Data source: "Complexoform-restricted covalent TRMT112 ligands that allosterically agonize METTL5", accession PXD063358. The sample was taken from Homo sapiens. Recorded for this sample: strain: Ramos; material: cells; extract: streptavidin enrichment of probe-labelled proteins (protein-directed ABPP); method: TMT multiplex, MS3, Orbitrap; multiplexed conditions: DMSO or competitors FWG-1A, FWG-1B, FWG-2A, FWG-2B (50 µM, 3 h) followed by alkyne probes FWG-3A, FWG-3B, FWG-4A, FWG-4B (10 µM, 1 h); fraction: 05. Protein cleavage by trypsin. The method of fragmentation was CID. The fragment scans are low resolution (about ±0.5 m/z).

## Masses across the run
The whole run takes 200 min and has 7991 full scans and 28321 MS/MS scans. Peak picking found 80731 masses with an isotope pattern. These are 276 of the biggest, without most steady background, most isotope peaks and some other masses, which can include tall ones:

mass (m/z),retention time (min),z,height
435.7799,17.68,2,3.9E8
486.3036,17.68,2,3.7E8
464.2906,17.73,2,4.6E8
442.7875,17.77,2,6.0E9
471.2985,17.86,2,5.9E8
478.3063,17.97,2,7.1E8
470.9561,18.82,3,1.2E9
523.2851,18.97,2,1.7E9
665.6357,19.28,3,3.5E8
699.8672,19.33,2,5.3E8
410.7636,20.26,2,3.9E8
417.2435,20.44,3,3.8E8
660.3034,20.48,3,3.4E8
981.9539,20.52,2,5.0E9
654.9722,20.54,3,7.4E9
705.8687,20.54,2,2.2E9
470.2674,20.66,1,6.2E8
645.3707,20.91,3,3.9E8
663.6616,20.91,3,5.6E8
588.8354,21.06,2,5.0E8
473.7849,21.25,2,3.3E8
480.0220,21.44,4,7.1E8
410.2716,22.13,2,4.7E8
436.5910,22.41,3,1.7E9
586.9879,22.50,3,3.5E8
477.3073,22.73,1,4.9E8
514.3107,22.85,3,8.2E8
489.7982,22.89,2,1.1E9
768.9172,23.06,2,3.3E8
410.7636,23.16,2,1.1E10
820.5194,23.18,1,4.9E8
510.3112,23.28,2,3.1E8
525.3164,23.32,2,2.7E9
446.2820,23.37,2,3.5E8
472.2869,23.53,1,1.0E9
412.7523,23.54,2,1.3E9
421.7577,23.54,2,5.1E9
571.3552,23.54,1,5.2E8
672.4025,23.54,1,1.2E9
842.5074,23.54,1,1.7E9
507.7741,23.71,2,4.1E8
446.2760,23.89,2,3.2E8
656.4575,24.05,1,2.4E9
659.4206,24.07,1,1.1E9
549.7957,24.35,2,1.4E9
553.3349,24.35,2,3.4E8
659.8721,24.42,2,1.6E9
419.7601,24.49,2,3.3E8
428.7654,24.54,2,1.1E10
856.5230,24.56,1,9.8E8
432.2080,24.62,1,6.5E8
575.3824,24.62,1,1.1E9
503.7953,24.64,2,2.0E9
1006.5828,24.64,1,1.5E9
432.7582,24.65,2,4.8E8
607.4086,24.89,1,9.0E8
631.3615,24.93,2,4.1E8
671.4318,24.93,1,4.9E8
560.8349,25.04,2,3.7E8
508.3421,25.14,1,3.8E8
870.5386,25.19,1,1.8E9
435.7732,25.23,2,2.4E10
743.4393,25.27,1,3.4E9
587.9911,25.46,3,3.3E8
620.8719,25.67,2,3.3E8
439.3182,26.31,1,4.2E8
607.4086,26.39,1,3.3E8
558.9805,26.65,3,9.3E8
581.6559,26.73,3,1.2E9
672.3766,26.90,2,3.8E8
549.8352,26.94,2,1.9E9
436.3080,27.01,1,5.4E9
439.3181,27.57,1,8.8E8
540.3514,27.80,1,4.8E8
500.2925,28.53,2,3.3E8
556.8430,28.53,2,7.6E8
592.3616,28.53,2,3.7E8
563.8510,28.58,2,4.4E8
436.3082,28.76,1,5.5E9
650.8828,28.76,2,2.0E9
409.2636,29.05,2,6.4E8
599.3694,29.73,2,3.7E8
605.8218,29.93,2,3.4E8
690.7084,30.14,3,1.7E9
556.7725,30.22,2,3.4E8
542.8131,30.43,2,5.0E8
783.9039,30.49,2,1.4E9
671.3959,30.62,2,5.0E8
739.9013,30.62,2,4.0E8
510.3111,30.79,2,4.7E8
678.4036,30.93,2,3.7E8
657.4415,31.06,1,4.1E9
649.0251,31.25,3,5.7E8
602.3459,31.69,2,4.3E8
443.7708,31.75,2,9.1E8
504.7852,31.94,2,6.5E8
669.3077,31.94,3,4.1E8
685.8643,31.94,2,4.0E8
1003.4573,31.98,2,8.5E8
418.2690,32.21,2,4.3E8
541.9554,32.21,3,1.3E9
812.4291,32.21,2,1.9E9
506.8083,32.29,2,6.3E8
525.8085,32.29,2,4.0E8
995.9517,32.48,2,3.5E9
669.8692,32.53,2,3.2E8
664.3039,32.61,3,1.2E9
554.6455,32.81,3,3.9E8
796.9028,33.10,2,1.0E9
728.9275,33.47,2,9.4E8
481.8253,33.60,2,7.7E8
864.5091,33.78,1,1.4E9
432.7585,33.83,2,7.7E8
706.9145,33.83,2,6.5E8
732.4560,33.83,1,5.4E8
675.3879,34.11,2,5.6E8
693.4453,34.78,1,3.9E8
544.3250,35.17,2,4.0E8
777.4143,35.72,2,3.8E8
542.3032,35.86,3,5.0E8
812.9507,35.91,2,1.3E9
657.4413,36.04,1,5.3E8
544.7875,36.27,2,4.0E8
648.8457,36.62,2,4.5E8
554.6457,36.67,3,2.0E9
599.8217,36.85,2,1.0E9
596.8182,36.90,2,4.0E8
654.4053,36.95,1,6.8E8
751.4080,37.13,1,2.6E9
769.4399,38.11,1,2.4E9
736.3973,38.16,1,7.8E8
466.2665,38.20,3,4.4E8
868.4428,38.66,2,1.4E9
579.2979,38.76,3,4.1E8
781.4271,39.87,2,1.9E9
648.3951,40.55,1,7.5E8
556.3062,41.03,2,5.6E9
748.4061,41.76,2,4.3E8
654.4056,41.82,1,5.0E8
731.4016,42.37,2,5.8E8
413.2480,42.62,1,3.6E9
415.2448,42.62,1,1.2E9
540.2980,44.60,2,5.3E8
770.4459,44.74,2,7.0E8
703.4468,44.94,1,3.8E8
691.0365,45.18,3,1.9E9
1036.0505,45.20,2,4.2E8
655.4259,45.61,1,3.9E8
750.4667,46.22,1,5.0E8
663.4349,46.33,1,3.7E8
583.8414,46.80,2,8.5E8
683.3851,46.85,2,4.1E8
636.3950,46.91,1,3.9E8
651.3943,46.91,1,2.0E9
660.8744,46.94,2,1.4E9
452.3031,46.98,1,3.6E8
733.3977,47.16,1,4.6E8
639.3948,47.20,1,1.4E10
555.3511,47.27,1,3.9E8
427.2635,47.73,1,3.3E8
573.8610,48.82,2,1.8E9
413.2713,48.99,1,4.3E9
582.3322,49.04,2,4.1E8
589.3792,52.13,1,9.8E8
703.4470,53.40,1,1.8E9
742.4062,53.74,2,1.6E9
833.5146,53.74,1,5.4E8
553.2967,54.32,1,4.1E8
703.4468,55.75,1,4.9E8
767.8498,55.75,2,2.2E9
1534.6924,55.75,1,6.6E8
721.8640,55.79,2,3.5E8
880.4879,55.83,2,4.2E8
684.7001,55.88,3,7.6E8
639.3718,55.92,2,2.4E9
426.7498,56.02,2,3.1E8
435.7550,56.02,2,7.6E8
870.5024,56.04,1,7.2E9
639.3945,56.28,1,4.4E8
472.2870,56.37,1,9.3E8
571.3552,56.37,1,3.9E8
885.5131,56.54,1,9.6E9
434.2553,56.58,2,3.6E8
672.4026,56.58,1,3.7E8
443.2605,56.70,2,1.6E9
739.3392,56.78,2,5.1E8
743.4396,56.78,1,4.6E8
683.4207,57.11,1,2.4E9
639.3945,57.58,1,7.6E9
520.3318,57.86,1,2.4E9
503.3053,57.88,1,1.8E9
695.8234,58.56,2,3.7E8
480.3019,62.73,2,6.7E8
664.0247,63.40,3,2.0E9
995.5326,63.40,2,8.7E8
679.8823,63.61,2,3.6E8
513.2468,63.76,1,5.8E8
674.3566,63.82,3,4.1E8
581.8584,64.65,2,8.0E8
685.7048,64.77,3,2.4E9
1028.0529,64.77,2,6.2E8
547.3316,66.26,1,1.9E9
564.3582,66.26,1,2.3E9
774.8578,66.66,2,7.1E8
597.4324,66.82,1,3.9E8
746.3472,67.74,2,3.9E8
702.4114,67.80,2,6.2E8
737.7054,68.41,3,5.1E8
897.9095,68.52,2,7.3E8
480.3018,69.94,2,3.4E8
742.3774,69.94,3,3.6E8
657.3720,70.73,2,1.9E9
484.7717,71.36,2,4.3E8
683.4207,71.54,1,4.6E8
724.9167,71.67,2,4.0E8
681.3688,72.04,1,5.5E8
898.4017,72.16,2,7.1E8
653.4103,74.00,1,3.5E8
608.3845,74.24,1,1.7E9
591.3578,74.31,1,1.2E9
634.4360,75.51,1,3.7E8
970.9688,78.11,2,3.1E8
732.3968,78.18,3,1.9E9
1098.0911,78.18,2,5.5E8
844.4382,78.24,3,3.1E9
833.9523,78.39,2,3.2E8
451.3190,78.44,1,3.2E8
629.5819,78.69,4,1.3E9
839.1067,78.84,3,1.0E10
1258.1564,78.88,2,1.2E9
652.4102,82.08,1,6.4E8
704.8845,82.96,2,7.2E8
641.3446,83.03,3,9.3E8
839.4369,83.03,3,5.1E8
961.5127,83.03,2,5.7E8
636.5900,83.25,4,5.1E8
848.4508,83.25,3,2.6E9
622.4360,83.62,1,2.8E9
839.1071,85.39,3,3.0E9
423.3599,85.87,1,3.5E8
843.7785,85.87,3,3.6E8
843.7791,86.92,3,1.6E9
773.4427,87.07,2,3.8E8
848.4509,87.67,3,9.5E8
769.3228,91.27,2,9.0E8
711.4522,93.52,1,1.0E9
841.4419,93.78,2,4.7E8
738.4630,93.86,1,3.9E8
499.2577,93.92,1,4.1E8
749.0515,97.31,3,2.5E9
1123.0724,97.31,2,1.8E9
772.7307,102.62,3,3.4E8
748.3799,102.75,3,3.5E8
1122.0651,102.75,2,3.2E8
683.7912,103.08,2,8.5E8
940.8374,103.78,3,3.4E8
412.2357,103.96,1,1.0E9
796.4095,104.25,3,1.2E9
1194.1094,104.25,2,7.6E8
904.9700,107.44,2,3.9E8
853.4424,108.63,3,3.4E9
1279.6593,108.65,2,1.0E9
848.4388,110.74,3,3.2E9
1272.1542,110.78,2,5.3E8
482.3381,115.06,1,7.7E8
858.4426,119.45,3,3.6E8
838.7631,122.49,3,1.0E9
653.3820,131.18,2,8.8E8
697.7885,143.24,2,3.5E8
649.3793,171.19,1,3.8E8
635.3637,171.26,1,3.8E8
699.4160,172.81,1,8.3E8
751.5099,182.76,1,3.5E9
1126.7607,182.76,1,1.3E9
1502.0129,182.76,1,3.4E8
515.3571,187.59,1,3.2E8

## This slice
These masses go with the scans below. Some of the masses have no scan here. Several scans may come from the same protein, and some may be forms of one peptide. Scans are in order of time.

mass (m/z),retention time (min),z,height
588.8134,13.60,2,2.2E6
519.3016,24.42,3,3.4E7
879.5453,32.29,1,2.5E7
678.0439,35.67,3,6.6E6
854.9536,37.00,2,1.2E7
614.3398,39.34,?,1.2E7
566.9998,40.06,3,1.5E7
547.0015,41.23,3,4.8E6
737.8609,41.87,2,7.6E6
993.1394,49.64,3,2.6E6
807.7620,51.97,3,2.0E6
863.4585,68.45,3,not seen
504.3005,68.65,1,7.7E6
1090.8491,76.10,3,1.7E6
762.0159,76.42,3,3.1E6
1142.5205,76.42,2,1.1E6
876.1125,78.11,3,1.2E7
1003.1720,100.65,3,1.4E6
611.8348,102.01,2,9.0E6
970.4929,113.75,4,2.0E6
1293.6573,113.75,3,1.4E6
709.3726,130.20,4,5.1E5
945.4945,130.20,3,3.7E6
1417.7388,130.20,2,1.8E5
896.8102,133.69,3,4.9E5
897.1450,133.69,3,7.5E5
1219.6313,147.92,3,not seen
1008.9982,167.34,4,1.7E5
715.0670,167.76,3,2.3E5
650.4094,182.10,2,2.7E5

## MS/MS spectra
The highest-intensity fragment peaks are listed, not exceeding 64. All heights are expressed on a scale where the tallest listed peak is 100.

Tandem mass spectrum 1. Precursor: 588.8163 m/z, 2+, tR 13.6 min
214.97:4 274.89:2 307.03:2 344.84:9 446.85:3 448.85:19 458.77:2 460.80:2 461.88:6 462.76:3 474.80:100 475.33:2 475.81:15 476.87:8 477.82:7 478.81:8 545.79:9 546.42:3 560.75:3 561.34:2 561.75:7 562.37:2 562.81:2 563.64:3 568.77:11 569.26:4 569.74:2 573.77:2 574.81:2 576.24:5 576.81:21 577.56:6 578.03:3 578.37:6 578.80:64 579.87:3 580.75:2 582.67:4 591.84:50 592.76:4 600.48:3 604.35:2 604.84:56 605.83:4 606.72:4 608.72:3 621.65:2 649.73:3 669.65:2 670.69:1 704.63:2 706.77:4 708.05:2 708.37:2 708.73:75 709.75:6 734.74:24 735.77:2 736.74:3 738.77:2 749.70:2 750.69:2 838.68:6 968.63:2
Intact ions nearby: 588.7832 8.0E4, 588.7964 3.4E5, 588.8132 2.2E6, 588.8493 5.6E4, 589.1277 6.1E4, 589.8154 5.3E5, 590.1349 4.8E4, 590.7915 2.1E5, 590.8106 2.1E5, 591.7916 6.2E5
Putative peptide: no confident match

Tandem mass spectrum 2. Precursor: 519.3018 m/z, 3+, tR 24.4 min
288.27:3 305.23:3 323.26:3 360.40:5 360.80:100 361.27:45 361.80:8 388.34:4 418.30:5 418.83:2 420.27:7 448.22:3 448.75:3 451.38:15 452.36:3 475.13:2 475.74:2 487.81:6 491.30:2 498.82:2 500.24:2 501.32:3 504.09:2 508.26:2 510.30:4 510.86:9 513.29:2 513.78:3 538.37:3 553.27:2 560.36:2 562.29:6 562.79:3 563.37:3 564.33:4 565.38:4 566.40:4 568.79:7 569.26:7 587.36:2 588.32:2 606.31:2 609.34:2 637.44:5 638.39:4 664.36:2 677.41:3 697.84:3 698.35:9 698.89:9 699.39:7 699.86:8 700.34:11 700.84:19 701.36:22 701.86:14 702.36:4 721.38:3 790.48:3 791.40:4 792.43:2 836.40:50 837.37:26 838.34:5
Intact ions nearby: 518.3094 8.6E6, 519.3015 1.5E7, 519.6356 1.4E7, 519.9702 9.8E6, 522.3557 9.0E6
Putative peptide: (+304.21)-DATEDLRK(+304.21) [good, 95%]
Source protein: Protein TMED8 (TMED8, Q6PL24)
Identified fragments: 360.80 (y3^2), 361.27 (b4^2), 420.27 (b1), 451.38 (y1), 452.36 (y1 isotope), 491.30 (b2), 564.33 (a3), 721.38 (b4), 836.40 (b5), 837.37 (b5 isotope)

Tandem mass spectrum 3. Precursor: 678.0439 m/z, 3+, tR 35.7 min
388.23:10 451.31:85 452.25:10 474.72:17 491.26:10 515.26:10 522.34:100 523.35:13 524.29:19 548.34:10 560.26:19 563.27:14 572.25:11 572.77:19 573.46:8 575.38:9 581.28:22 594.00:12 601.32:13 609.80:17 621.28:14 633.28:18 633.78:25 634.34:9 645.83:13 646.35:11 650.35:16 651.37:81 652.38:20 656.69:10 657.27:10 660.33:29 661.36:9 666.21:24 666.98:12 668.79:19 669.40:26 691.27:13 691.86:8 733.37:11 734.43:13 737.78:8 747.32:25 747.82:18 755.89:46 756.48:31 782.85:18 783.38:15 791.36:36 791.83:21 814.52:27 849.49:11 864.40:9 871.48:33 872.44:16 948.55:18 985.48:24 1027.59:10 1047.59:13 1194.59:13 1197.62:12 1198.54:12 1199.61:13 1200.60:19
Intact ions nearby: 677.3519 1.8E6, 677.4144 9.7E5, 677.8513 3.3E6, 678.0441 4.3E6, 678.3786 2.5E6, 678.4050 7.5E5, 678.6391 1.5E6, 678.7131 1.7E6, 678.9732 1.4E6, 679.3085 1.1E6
Putative peptide: TDK(+304.21)AEVVNGYEAK(+304.21) [firm, 99%]
Source protein: Ankyrin repeat domain-containing protein 13A (ANKRD13A, Q8IZ07)
Identified fragments: 451.31 (y1), 452.25 (y1 isotope), 474.72 (b6^2), 522.34 (y2), 523.35 (y2 isotope), 524.29 (b7^2), 581.28 (b8^2), 609.80 (b9^2), 651.37 (y3), 652.38 (y3 isotope), 691.27 (b10^2), 755.89 (b11^2), 791.36 (b12^2), 814.52 (y4), 849.49 (b5), 871.48 (y5), 872.44 (y5 isotope), 948.55 (b6), 985.48 (y6), 1047.59 (b7), 1200.60 (b9-H2O)

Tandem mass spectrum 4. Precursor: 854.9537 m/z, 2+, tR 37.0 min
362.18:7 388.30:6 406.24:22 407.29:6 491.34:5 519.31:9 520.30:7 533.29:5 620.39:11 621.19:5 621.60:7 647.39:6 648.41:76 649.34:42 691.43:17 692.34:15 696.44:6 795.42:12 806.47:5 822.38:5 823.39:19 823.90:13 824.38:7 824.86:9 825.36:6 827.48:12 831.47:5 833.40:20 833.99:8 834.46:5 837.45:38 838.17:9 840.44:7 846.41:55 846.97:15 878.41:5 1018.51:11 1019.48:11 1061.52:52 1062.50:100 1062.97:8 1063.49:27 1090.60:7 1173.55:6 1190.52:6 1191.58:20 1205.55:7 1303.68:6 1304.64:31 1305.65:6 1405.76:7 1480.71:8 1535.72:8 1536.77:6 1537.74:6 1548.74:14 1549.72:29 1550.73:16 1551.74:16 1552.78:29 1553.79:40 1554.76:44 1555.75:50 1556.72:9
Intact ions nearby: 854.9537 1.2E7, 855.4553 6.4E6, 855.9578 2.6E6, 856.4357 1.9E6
Putative peptide: (+304.21)-TLEPSGEASTSLGR [good, 90%]
Source protein: BLOC-2 complex member HPS6 (HPS6, Q86YV9)
Identified fragments: 406.24 (b1), 407.29 (b1 isotope), 491.34 (a2), 519.31 (b2), 533.29 (y5), 620.39 (y6 or a3), 648.41 (b3), 649.34 (b3 isotope), 691.43 (y7), 846.41 (precursor-H2O^2), 1018.51 (b7), 1061.52 (y11), 1173.55 (y12-NH3), 1190.52 (y12), 1303.68 (y13)

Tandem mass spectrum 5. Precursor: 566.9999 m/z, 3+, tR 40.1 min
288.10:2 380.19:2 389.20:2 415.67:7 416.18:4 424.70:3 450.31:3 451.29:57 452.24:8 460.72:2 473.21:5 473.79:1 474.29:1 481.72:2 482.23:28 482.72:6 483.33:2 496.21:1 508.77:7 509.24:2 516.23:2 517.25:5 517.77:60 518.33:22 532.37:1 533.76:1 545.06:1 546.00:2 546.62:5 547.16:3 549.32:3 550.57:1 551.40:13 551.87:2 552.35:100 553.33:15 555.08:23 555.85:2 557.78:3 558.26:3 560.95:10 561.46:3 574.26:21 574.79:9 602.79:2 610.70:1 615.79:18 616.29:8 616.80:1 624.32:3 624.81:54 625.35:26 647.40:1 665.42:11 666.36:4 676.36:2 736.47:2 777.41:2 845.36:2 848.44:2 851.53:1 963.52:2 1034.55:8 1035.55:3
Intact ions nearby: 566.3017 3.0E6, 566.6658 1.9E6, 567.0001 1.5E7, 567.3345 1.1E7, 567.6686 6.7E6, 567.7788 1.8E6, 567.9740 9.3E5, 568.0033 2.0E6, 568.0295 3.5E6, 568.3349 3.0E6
Putative peptide: ATDIK(+304.21)EASQK(+304.21) [tentative, 40%]; else (+304.21)-NTQTLTADVK(+304.21) [speculative, 25%]; else anything else [speculative, 35%]
The evidence is split between these peptides.
Source protein: Structural maintenance of chromosomes protein 5 (SMC5, Q8IY18), if the peptide is right
Identified fragments, assuming the first: 451.29 (y1), 452.24 (y1 isotope), 482.23 (b6^2), 517.77 (b7^2), 551.87 (b8-H2O^2), 560.95 (b8^2), 615.79 (b9-H2O^2), 624.81 (b9^2)

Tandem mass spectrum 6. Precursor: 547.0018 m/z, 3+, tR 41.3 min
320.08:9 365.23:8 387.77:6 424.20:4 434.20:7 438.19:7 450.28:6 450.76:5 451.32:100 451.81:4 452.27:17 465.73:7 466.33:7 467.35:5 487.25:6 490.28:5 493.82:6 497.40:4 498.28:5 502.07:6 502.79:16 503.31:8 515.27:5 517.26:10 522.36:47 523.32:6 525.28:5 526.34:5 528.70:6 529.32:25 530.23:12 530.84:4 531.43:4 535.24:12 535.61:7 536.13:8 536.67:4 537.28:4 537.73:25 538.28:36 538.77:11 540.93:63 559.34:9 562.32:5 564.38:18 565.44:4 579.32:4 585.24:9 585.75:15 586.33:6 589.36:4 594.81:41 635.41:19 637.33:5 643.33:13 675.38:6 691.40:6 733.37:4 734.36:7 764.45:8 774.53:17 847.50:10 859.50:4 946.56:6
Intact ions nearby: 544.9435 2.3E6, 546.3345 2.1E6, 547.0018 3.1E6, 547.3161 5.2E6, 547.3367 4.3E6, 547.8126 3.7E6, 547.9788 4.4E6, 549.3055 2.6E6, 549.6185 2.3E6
Putative peptide: K(+304.21)EELAEALK(+304.21) [fair, 80%]; else (+304.21)-KEELAEALK(+304.21) [speculative, 5%]; else anything else [speculative, 15%]
The doubt is over which residue is modified.
Source protein: DNA replication licensing factor MCM4 (MCM4, P33991)
Identified fragments, assuming the first: 451.32 (y1), 502.79 (b6^2), 529.32 (b7-H2O^2), 538.28 (b7^2), 540.93 (precursor-H2O^3), 562.32 (b2), 564.38 (y2), 565.44 (y2 isotope), 585.75 (b8-H2O^2), 594.81 (b8^2), 635.41 (y3), 691.40 (b3), 764.45 (y4)

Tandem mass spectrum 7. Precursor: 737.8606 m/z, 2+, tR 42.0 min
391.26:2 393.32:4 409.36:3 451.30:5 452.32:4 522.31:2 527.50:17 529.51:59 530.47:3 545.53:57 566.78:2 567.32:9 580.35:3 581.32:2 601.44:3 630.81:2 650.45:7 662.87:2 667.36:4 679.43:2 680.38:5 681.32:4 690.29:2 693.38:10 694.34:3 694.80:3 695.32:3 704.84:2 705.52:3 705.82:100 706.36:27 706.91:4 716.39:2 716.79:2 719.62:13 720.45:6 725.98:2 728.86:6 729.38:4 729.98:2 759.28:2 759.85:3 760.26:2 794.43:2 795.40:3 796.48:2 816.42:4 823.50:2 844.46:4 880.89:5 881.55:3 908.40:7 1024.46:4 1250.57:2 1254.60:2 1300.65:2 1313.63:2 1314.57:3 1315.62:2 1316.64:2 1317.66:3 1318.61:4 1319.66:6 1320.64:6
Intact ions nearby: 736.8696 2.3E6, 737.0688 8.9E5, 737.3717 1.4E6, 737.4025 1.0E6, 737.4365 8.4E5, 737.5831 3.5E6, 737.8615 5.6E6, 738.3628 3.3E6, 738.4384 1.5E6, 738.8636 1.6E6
Putative peptide: (+304.21)-FDLSQEM(+15.99)ER [good, 90%]
Source protein: Ankyrin repeat domain-containing protein 13A (ANKRD13A, Q8IZ07)
Identified fragments: 451.30 (y3), 452.32 (b1), 567.32 (b2), 580.35 (y4), 680.38 (b3), 690.29 (y5-H2O), 728.86 (precursor-H2O^2), 795.40 (y6), 908.40 (y7), 1024.46 (b6), 1300.65 (b8)

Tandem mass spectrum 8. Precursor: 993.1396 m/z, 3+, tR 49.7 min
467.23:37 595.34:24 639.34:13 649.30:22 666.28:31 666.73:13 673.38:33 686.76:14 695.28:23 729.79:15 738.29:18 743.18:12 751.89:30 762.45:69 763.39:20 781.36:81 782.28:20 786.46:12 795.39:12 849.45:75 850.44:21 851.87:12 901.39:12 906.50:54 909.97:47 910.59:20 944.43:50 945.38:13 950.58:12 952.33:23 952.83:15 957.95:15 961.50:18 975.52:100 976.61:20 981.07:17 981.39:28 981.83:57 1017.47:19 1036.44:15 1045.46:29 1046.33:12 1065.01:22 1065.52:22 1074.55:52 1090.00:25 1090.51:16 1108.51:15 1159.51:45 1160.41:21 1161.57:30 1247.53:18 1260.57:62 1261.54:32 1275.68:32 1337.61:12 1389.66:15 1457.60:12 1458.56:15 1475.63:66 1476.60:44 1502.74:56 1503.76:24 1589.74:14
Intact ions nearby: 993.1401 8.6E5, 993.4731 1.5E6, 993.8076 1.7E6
Putative peptide: (+304.21)-SQELSGPASNGGISQTNTYDAQYER [firm, 99%]
Source protein: Ankyrin repeat domain-containing protein 13A (ANKRD13A, Q8IZ07)
Identified fragments: 467.23 (y3), 595.34 (y4), 649.30 (b3 or y5-NH3), 666.28 (y5), 695.28 (b12^2 or y11^2), 738.29 (y12^2), 751.89 (b13^2), 762.45 (b4), 781.36 (y6), 782.28 (y6 isotope), 849.45 (b5), 850.44 (b5 isotope), 851.87 (y15^2), 906.50 (b6), 909.97 (b16^2), 944.43 (y7), 945.38 (y7 isotope), 952.33 (y17^2), 957.95 (b17-H2O^2), 975.52 (a7), 1017.47 (b18^2), 1036.44 (y19^2), 1045.46 (y8), 1046.33 (y8 isotope), 1065.01 (y20^2), 1074.55 (b8), 1090.00 (b19-H2O^2), 1108.51 (y21^2), 1159.51 (y9), 1160.41 (y9 isotope), 1161.57 (b9), 1260.57 (y10), 1261.54 (y10 isotope), 1275.68 (b10), 1337.61 (b23^2), 1389.66 (b12), 1457.60 (y12-H2O), 1475.63 (y12), 1476.60 (y12 isotope), 1502.74 (b13), 1503.76 (b13 isotope), 1589.74 (b14)

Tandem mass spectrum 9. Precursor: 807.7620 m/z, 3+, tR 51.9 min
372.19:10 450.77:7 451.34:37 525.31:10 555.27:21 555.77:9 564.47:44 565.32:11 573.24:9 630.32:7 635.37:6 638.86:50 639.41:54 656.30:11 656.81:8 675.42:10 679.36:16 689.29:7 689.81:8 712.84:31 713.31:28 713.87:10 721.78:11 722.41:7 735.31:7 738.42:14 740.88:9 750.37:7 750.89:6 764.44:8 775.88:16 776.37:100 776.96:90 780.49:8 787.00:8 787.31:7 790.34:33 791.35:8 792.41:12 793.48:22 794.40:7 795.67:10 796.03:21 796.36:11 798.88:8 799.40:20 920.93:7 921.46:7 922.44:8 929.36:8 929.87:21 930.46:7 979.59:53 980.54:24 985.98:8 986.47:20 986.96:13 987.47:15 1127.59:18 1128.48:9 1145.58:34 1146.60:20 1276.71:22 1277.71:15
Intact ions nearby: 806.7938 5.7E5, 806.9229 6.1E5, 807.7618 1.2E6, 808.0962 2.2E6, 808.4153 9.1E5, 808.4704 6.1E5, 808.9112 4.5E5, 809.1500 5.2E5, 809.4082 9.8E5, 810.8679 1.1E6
Putative peptide: (+304.21)-HIEDTGSTPSIGENDLK(+304.21) [firm, 99%]
Source protein: Rapamycin-insensitive companion of mTOR (RICTOR, Q6R327)
Identified fragments: 450.77 (b5^2), 451.34 (y1), 555.27 (b2), 564.47 (y2), 565.32 (y2 isotope), 573.24 (b8^2), 638.86 (y9^2), 656.30 (b10-H2O^2 or a3), 679.36 (y3), 689.29 (y10^2), 712.84 (b11-H2O^2), 721.78 (b11^2), 750.37 (b12^2), 793.48 (y4), 794.40 (y4 isotope), 799.40 (b4), 922.44 (y5), 929.87 (b15^2), 979.59 (y6), 980.54 (y6 isotope), 986.47 (b16^2), 1127.59 (b8-H2O), 1128.48 (b8-H2O isotope), 1145.58 (b8), 1146.60 (b8 isotope), 1276.71 (y9), 1277.71 (y9 isotope)

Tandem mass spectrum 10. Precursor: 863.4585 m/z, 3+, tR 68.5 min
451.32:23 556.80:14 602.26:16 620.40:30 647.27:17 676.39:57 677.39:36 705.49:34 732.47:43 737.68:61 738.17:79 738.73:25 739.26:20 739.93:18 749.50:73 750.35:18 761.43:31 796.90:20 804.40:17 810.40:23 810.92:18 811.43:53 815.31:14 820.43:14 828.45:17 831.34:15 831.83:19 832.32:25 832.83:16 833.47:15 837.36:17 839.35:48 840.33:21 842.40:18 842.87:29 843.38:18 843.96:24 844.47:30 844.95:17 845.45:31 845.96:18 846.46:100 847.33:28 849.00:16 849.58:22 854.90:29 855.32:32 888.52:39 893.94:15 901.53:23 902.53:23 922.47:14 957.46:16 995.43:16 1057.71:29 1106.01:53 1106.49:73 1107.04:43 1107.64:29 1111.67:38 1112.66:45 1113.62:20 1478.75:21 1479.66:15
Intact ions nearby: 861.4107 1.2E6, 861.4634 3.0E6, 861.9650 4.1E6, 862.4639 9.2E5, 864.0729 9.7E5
Putative peptide: (+304.21)-VSEPSGDSSAAGQPLGPAPPPPIR [good, 90%]
Source protein: Tonsoku-like protein (TONSL, Q96HA7)
Identified fragments: 451.32 (y9^2), 602.26 (b3-H2O), 620.40 (b3 or y12^2), 676.39 (y6), 804.40 (b5), 844.47 (y8), 901.53 (y9), 957.46 (b18^2), 1111.67 (y11)

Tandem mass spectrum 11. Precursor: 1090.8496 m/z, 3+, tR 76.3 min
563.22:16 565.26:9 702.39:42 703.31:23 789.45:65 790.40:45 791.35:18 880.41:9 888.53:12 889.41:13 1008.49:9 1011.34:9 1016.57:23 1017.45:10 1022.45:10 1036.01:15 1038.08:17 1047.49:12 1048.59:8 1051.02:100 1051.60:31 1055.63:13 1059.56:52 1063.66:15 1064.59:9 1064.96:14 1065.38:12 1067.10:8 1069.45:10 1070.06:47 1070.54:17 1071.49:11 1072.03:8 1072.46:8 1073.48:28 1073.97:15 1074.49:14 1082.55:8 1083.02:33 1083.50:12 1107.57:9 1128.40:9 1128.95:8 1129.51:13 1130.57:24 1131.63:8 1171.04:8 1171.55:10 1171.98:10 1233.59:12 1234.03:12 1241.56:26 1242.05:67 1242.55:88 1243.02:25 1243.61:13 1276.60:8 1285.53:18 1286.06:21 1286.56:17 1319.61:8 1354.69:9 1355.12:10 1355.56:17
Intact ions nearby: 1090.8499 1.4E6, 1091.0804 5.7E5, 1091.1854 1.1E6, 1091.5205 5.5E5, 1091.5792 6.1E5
Putative peptide: (+304.21)-QESGSSTSSYSGYEGC(+57.02)AVLQVSPVTETR [good, 90%]
Source protein: Protein associated with UVRAG as autophagy enhancer (RUBCNL, Q9H714)
Identified fragments: 702.39 (y6), 703.31 (y6 isotope), 789.45 (y7), 880.41 (b6), 888.53 (y8), 1016.57 (y9), 1017.45 (y9 isotope), 1051.60 (b8-NH3), 1129.51 (y10), 1242.05 (b21^2), 1355.12 (y26^2)

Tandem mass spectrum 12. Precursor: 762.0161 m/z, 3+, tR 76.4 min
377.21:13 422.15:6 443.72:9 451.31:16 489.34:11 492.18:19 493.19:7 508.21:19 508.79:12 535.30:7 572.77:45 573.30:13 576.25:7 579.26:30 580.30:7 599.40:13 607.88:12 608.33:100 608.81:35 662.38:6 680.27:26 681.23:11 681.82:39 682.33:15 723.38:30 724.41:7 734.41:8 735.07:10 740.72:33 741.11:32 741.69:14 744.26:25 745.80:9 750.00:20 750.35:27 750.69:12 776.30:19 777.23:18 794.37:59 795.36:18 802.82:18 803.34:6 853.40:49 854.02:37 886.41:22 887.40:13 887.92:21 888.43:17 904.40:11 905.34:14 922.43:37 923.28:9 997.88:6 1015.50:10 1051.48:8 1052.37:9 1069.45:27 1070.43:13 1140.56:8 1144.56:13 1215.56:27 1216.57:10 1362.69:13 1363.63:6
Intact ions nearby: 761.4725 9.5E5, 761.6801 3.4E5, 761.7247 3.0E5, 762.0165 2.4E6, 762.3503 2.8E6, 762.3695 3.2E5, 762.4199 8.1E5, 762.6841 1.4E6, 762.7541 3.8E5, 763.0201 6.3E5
Putative peptide: (+304.21)-ALSM(+15.99)YEEAFQNTSDSDR [firm, 99%]
Source protein: Nuclear pore complex protein Nup98-Nup96 (NUP98, P52948)
Identified fragments: 377.21 (y3), 489.34 (b2), 492.18 (y4), 493.19 (y4 isotope), 535.30 (y9^2), 572.77 (b7^2), 576.25 (b3), 579.26 (y5), 580.30 (y5 isotope), 599.40 (b8-H2O^2), 608.33 (b8^2), 662.38 (y6-H2O), 680.27 (y6), 681.23 (y6 isotope), 681.82 (b9^2), 723.38 (b4), 724.41 (b4 isotope), 745.80 (b10^2), 776.30 (y7-H2O), 794.37 (y7), 795.36 (y7 isotope), 802.82 (b11^2), 853.40 (b12^2), 886.41 (b5), 887.40 (b5 isotope), 887.92 (b13-H2O^2), 904.40 (y8-H2O), 905.34 (y8-NH3), 922.43 (y8), 923.28 (y8 isotope), 997.88 (b15^2), 1015.50 (b6), 1051.48 (y9-H2O), 1052.37 (y9-NH3), 1069.45 (y9), 1070.43 (y9 isotope), 1140.56 (y10), 1144.56 (b7), 1215.56 (b8), 1216.57 (b8 isotope), 1362.69 (b9), 1363.63 (b9 isotope)

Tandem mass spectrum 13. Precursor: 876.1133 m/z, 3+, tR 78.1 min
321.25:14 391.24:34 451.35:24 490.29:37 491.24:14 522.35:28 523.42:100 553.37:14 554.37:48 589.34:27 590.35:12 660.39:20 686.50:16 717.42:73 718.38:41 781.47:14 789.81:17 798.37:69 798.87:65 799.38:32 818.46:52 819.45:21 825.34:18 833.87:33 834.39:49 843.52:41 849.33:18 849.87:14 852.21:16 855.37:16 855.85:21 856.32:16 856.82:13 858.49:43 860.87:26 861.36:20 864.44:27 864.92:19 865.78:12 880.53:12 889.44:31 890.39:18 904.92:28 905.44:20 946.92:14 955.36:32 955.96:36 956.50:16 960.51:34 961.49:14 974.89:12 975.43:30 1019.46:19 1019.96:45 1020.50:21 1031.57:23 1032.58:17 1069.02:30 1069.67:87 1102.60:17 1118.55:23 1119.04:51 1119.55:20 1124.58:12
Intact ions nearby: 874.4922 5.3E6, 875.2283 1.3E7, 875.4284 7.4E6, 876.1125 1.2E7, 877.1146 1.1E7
Putative peptide: (+304.21)-TFVEVDENGTQAAAATGAVVSER [firm, 99%]
Source protein: Serpin B12 (SERPINB12, Q96P63)
Identified fragments: 391.24 (y3), 490.29 (y4), 491.24 (y4 isotope), 553.37 (b2), 589.34 (y5), 590.35 (y5 isotope), 660.39 (y6), 717.42 (y7), 718.38 (y7 isotope), 781.47 (b4), 798.37 (b12^2), 818.46 (y8), 819.45 (y8 isotope), 834.39 (b13^2), 880.53 (b5), 889.44 (y9), 890.39 (y9 isotope), 904.92 (b15^2), 955.96 (b16^2), 960.51 (y10), 961.49 (y10 isotope), 1019.96 (b18^2), 1031.57 (y11), 1032.58 (y11 isotope), 1069.02 (b19^2), 1102.60 (y12), 1119.04 (b20^2), 1124.58 (b7)

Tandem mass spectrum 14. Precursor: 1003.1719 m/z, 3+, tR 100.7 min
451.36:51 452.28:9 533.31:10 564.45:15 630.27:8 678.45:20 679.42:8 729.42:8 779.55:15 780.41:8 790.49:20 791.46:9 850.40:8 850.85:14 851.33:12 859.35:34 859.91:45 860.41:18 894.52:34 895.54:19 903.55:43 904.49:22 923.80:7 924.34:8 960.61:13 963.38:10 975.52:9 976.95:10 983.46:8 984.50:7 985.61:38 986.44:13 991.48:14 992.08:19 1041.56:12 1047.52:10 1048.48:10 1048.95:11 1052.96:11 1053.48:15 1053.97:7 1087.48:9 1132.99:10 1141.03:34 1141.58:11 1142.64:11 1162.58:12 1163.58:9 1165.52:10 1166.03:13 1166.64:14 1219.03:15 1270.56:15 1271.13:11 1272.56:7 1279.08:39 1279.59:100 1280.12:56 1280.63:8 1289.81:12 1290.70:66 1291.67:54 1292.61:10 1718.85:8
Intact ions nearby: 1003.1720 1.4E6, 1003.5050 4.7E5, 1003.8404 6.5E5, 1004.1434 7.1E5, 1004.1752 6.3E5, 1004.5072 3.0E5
Putative peptide: (+304.21)-EVSGLLGSDQPDSEM(+15.99)TFDTNIK(+304.21) [firm, 99%]
Source protein: Protein associated with UVRAG as autophagy enhancer (RUBCNL, Q9H714)
Identified fragments: 451.36 (y1), 452.28 (y1 isotope), 533.31 (b2), 564.45 (y2), 678.45 (y3), 679.42 (y3 isotope), 779.55 (y4), 780.41 (y4 isotope), 790.49 (b5), 791.46 (b5 isotope), 859.35 (y12^2), 894.52 (y5), 895.54 (y5 isotope), 903.55 (b6), 904.49 (b6 isotope), 923.80 (y13^2), 960.61 (b7), 1041.56 (y6), 1047.52 (b8), 1053.48 (y16^2), 1142.64 (y7), 1162.58 (b9), 1163.58 (b9 isotope), 1165.52 (b19^2), 1279.59 (b21^2), 1289.81 (y8), 1290.70 (b10), 1291.67 (b10 isotope), 1718.85 (b14)

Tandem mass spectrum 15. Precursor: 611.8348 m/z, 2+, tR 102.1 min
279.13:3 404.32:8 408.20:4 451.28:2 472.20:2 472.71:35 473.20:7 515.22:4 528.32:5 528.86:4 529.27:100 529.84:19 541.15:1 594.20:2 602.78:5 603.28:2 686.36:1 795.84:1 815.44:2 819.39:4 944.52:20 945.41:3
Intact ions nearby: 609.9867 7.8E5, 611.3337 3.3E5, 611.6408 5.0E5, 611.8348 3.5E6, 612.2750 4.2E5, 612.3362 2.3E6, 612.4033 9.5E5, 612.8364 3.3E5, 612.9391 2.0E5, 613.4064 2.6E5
Putative peptide: (+304.21)-VPNAEEIF [firm, 98%]
Source protein: Threonine--tRNA ligase, mitochondrial (TARS2, Q9BW92)
Identified fragments: 279.13 (y2), 404.32 (b1), 408.20 (y3), 473.20 (a2), 602.78 (precursor-H2O^2), 686.36 (b4), 815.44 (b5), 819.39 (y7), 944.52 (b6), 945.41 (b6 isotope)

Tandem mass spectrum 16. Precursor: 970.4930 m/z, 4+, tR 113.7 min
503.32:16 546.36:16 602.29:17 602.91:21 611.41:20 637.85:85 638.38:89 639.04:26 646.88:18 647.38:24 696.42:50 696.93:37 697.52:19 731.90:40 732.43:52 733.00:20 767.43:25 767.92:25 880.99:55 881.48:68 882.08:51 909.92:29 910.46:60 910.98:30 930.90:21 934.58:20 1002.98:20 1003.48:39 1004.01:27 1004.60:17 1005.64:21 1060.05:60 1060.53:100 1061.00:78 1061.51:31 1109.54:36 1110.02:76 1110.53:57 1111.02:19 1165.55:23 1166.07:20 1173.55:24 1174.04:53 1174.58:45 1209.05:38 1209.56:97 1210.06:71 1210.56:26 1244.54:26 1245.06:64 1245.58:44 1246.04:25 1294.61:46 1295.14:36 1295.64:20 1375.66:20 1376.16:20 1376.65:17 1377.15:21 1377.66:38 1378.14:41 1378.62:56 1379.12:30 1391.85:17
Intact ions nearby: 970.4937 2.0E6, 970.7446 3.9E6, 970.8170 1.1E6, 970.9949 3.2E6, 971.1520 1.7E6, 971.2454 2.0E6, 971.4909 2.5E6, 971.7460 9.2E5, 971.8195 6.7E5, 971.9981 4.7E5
Putative peptide: (+304.21)-QISSTLADTAVAAQVNGEPYDLERPLETDSDLR [good, 90%]
Source protein: Threonine--tRNA ligase, mitochondrial (TARS2, Q9BW92)
Identified fragments: 546.36 (b2), 909.92 (y15^2), 934.58 (b6), 1002.98 (y17^2), 1005.64 (b7), 1060.05 (y18^2), 1110.02 (y19^2), 1174.04 (y20^2), 1209.05 (y21^2), 1245.06 (y22^2), 1294.61 (y23^2), 1391.85 (b11)

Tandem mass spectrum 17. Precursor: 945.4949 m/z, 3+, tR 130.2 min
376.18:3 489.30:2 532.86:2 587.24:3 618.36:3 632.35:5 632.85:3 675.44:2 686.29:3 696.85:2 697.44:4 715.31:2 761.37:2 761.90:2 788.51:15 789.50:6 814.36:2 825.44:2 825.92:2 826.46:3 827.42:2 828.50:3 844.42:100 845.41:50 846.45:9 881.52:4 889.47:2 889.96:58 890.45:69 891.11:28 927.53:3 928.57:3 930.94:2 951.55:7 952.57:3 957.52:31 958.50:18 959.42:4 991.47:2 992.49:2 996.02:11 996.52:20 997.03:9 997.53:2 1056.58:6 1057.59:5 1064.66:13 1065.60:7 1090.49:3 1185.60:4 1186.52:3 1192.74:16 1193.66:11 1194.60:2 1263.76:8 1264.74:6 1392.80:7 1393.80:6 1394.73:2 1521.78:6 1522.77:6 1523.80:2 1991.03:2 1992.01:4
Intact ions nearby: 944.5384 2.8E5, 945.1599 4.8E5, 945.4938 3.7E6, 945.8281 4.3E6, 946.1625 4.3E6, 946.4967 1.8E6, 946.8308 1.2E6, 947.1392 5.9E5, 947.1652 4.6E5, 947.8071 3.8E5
Putative peptide: (+304.21)-LQEIYLQAEEQEVLPEELSNR [firm, 99%]
Source protein: Uncharacterized protein CXorf38 (CXorf38, Q8TB03)
Identified fragments: 376.18 (y3), 489.30 (y4), 618.36 (y5), 675.44 (b3), 761.37 (b10^2), 788.51 (b4), 789.50 (b4 isotope), 826.46 (y7-H2O), 844.42 (y7), 845.41 (y7 isotope), 890.45 (b12^2), 951.55 (b5), 952.57 (b5 isotope), 957.52 (y8), 958.50 (y8 isotope), 996.52 (b14^2), 1056.58 (y9), 1057.59 (y9 isotope), 1064.66 (b6), 1065.60 (b6 isotope), 1185.60 (y10), 1186.52 (y10 isotope), 1192.74 (b7), 1193.66 (b7 isotope), 1263.76 (b8), 1392.80 (b9), 1393.80 (b9 isotope), 1521.78 (b10), 1522.77 (b10 isotope), 1991.03 (b14)

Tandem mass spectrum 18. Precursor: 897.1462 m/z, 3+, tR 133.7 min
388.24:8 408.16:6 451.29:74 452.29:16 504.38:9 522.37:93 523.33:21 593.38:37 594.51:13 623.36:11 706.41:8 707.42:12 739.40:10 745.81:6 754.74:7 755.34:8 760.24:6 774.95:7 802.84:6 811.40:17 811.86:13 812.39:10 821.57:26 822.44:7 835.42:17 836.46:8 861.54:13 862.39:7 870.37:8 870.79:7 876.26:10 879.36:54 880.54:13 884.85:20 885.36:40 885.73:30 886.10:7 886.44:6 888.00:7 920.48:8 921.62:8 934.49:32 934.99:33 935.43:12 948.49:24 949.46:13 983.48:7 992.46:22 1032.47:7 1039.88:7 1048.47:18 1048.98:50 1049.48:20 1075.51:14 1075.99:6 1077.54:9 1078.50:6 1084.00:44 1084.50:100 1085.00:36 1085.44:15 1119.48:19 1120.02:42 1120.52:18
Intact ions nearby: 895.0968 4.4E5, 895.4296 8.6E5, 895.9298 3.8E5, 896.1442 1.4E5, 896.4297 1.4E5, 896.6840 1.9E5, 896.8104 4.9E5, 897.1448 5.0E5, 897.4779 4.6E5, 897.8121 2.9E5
Putative peptide: (+304.21)-SDSQIIENDSDLFVDLAAK(+304.21) at M+1 [fair, 75%]; else (+304.21)-SDSQIIEN(+0.98)DSDLFVDLAAK(+304.21) [speculative, 20%]
The extra dalton could be deamidation or an isotope peak.
Source protein: U11/U12 small nuclear ribonucleoprotein 48 kDa protein (SNRNP48, Q6IEG0)
Identified fragments, assuming the first: 451.29 (y1), 452.29 (y1 isotope), 522.37 (y2), 523.33 (y2 isotope), 593.38 (y3), 594.51 (y3 isotope), 706.41 (y4), 745.81 (b11-H2O^2), 754.74 (b11^2), 811.40 (b12^2), 821.57 (y5), 822.44 (y5 isotope), 835.42 (b5), 836.46 (b5 isotope), 870.79 (y13^2), 885.36 (b13^2), 920.48 (y6 or a6), 934.49 (b14^2), 948.49 (b6), 949.46 (b6 isotope), 992.46 (b15^2), 1048.98 (b16^2), 1077.54 (b7), 1078.50 (b7 isotope), 1084.50 (b17^2), 1120.02 (b18^2)

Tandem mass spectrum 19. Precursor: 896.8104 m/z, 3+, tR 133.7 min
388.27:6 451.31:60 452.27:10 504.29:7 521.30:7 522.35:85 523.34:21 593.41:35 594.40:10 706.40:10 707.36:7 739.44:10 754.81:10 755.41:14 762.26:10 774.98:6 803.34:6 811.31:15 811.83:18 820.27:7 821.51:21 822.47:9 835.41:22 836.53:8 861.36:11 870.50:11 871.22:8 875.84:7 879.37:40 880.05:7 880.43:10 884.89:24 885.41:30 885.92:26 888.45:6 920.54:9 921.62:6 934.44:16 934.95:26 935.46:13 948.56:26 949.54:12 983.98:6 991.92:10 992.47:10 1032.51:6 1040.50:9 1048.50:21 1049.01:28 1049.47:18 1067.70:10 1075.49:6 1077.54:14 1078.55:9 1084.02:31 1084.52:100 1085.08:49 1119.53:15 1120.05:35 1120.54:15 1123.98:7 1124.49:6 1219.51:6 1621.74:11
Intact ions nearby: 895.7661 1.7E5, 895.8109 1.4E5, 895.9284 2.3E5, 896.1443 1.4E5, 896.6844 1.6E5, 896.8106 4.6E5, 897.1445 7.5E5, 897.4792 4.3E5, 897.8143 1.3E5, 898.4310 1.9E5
Putative peptide: (+304.21)-SDSQIIENDSDLFVDLAAK(+304.21) [firm, 99%]
Source protein: U11/U12 small nuclear ribonucleoprotein 48 kDa protein (SNRNP48, Q6IEG0)
Identified fragments: 451.31 (y1), 452.27 (y1 isotope), 504.29 (y2-H2O), 522.35 (y2), 523.34 (y2 isotope), 593.41 (y3), 594.40 (y3 isotope), 706.40 (y4), 754.81 (b11^2), 811.83 (b12^2), 821.51 (y5), 822.47 (y5 isotope), 835.41 (b5), 836.53 (b5 isotope), 871.22 (y13^2), 875.84 (b13-H2O^2), 885.41 (b13^2), 920.54 (y6), 921.62 (y6 isotope), 934.95 (b14^2), 948.56 (b6), 949.54 (b6 isotope), 983.98 (y15^2), 992.47 (b15^2), 1049.01 (b16^2), 1067.70 (y7), 1077.54 (b7), 1078.55 (b7 isotope), 1084.52 (b17^2), 1120.05 (b18^2), 1621.74 (b12)

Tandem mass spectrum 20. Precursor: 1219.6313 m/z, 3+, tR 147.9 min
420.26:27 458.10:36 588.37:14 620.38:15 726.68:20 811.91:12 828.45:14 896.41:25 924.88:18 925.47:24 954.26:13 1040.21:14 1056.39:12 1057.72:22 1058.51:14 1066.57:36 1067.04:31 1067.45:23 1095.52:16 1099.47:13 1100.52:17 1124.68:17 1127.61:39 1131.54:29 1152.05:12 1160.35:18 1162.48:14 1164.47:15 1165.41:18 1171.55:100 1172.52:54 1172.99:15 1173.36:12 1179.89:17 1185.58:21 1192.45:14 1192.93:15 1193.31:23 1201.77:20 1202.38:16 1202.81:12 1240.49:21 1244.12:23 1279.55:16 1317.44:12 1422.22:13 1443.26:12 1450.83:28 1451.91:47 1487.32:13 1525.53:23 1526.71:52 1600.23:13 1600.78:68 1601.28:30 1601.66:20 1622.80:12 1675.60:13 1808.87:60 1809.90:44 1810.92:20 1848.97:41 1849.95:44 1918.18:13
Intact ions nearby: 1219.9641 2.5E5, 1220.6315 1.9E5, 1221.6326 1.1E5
Putative peptide: (+304.21)-DPAPC(+57.02)PASAPEQPSVPTSLPLIAEVEQLPEGR [good, 90%]
Source protein: Sorting nexin-19 (SNX19, Q92543)
Identified fragments: 420.26 (b1), 458.10 (y4), 588.37 (b3), 811.91 (b13^2), 828.45 (y7), 924.88 (y17^2), 1056.39 (y9), 1057.72 (y20-H2O^2), 1066.57 (y20^2), 1100.52 (b8), 1127.61 (y10), 1171.55 (b9), 1172.52 (b9 isotope), 1240.49 (y11), 1244.12 (y23^2), 1279.55 (y24^2), 1450.83 (y13), 1600.78 (b28^2), 1622.80 (b13), 1808.87 (b15), 1809.90 (b15 isotope), 1848.97 (y17), 1849.95 (y17 isotope)

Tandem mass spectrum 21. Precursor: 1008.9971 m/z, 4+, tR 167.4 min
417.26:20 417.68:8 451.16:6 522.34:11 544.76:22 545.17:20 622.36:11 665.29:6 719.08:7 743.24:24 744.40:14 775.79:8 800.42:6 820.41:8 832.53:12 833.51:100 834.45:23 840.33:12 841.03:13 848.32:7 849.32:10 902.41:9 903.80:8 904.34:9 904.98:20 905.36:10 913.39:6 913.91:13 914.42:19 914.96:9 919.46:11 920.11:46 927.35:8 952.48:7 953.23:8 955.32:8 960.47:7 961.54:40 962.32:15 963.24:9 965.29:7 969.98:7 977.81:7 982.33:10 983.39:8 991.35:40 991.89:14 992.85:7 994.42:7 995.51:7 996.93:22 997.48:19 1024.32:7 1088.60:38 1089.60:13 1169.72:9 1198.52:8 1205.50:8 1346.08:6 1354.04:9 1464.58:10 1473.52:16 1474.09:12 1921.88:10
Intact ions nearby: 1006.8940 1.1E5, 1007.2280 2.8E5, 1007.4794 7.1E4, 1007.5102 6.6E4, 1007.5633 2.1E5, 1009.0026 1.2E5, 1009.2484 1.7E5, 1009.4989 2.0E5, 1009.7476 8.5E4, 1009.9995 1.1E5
Putative peptide: (+304.21)-IGFPETTEEELEEIASENSDC(+57.02)IFPSAPDVK(+304.21)A [good, 90%]
Source protein: Serine-threonine kinase receptor-associated protein (STRAP, Q9Y3F4)
Identified fragments: 417.26 (y5^2), 522.34 (y2), 544.76 (y8^2), 622.36 (b3), 820.41 (a5), 833.51 (y5), 834.45 (y5 isotope), 848.32 (b5), 904.34 (y6), 961.54 (b14^2), 977.81 (y15^2), 991.35 (y7), 996.93 (b15^2), 1088.60 (y8), 1089.60 (y8 isotope), 1205.50 (b19^2), 1473.52 (b23^2), 1921.88 (b14)

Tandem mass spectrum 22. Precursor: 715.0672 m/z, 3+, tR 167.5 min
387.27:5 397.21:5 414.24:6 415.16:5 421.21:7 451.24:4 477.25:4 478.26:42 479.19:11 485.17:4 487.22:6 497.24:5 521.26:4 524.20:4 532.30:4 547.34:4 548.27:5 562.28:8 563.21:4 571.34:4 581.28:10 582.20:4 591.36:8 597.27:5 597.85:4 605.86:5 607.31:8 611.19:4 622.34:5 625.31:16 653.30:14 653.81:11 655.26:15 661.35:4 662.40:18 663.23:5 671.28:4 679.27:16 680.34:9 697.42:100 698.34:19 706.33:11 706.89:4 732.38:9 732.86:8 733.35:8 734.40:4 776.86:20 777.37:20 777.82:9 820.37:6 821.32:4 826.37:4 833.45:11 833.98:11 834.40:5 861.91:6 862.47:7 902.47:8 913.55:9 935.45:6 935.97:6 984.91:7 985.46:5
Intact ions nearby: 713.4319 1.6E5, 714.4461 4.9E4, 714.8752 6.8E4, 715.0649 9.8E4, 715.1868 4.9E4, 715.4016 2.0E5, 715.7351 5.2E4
Putative peptide: (+304.21)-NIFFSPLSLSAALGM(+15.99)VR [firm, 99%]
Source protein: Serpin B12 (SERPINB12, Q96P63)
Identified fragments: 421.21 (y3), 478.26 (y4), 479.19 (y4 isotope), 532.30 (b2), 591.36 (y5), 605.86 (b8^2), 706.33 (b10^2), 777.37 (b12^2), 820.37 (y8), 821.32 (y8 isotope), 833.45 (b13^2), 913.55 (b5)

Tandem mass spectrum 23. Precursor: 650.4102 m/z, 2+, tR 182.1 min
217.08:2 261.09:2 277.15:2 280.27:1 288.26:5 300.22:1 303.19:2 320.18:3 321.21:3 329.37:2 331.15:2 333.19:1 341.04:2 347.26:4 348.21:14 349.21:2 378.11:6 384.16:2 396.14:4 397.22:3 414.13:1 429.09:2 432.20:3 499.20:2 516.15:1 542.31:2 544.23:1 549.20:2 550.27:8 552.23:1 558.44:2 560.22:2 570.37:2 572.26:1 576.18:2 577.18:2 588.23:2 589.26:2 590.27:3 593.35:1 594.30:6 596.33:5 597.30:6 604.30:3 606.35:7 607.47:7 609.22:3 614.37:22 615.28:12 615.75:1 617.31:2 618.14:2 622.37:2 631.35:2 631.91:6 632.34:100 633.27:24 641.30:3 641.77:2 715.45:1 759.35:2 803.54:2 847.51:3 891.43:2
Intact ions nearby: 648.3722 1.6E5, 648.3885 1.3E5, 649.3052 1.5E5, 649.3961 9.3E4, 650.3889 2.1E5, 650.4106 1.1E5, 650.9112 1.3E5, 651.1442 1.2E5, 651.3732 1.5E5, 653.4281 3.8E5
Putative peptide: unassigned

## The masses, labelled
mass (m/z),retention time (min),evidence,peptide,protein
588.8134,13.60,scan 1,unlabelled,-
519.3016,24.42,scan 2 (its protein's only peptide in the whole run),(+304.21)-DATEDLRK(+304.21),TMED8 (rests on one peptide)
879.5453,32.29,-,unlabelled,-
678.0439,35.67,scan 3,TDK(+304.21)AEVVNGYEAK(+304.21),ANKRD13A
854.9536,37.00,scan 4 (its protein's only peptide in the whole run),(+304.21)-TLEPSGEASTSLGR,HPS6 (rests on one peptide)
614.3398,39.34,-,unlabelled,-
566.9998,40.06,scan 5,ATDIK(+304.21)EASQK(+304.21) (only a guess),"SMC5, if the peptide is right"
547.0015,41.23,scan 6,K(+304.21)EELAEALK(+304.21) (site uncertain),MCM4
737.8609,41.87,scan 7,(+304.21)-FDLSQEM(+15.99)ER,ANKRD13A
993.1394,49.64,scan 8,(+304.21)-SQELSGPASNGGISQTNTYDAQYER,ANKRD13A
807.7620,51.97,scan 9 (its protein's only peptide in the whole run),(+304.21)-HIEDTGSTPSIGENDLK(+304.21),RICTOR (rests on one peptide)
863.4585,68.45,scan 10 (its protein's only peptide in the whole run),(+304.21)-VSEPSGDSSAAGQPLGPAPPPPIR,TONSL (rests on one peptide)
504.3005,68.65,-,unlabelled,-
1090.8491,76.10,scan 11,(+304.21)-QESGSSTSSYSGYEGC(+57.02)AVLQVSPVTETR,RUBCNL
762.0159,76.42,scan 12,(+304.21)-ALSM(+15.99)YEEAFQNTSDSDR,NUP98
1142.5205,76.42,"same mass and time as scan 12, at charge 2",(+304.21)-ALSM(+15.99)YEEAFQNTSDSDR,NUP98
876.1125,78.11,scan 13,(+304.21)-TFVEVDENGTQAAAATGAVVSER,SERPINB12
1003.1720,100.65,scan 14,(+304.21)-EVSGLLGSDQPDSEM(+15.99)TFDTNIK(+304.21),RUBCNL
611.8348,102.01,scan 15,(+304.21)-VPNAEEIF,TARS2
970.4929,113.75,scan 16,(+304.21)-QISSTLADTAVAAQVNGEPYDLERPLETDSDLR,TARS2
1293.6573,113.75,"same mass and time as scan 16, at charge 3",(+304.21)-QISSTLADTAVAAQVNGEPYDLERPLETDSDLR,TARS2
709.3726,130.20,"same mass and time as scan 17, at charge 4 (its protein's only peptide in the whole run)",(+304.21)-LQEIYLQAEEQEVLPEELSNR,CXorf38 (rests on one peptide)
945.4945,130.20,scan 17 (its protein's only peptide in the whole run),(+304.21)-LQEIYLQAEEQEVLPEELSNR,CXorf38 (rests on one peptide)
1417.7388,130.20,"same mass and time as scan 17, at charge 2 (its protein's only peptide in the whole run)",(+304.21)-LQEIYLQAEEQEVLPEELSNR,CXorf38 (rests on one peptide)
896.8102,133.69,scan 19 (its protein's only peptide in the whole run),(+304.21)-SDSQIIENDSDLFVDLAAK(+304.21),SNRNP48 (rests on one peptide)
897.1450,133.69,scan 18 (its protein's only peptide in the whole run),(+304.21)-SDSQIIENDSDLFVDLAAK(+304.21) at M+1 (uncertain),SNRNP48 (rests on one peptide)
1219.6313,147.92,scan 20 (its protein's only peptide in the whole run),(+304.21)-DPAPC(+57.02)PASAPEQPSVPTSLPLIAEVEQLPEGR,SNX19 (rests on one peptide)
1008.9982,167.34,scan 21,(+304.21)-IGFPETTEEELEEIASENSDC(+57.02)IFPSAPDVK(+304.21)A,STRAP
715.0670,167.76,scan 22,(+304.21)-NIFFSPLSLSAALGM(+15.99)VR,SERPINB12
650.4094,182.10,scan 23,unlabelled,-

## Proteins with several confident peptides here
- Scans 3, 7 and 8: 3 peptides of Ankyrin repeat domain-containing protein 13A (ANKRD13A, Q8IZ07). These scans cover residues 202-210, 255-267 and 502-526 of its 590 residues.
- Scans 11 and 14: 2 peptides of Protein associated with UVRAG as autophagy enhancer (RUBCNL, Q9H714). These scans cover residues 240-289 of its 662 residues.
- Scans 13 and 22: 2 peptides of Serpin B12 (SERPINB12, Q96P63). These scans cover residues 27-43 and 348-370 of its 405 residues.
- Scans 15 and 16: 2 peptides of Threonine--tRNA ligase, mitochondrial (TARS2, Q9BW92). These scans cover residues 86-118 and 711-718 of its 718 residues.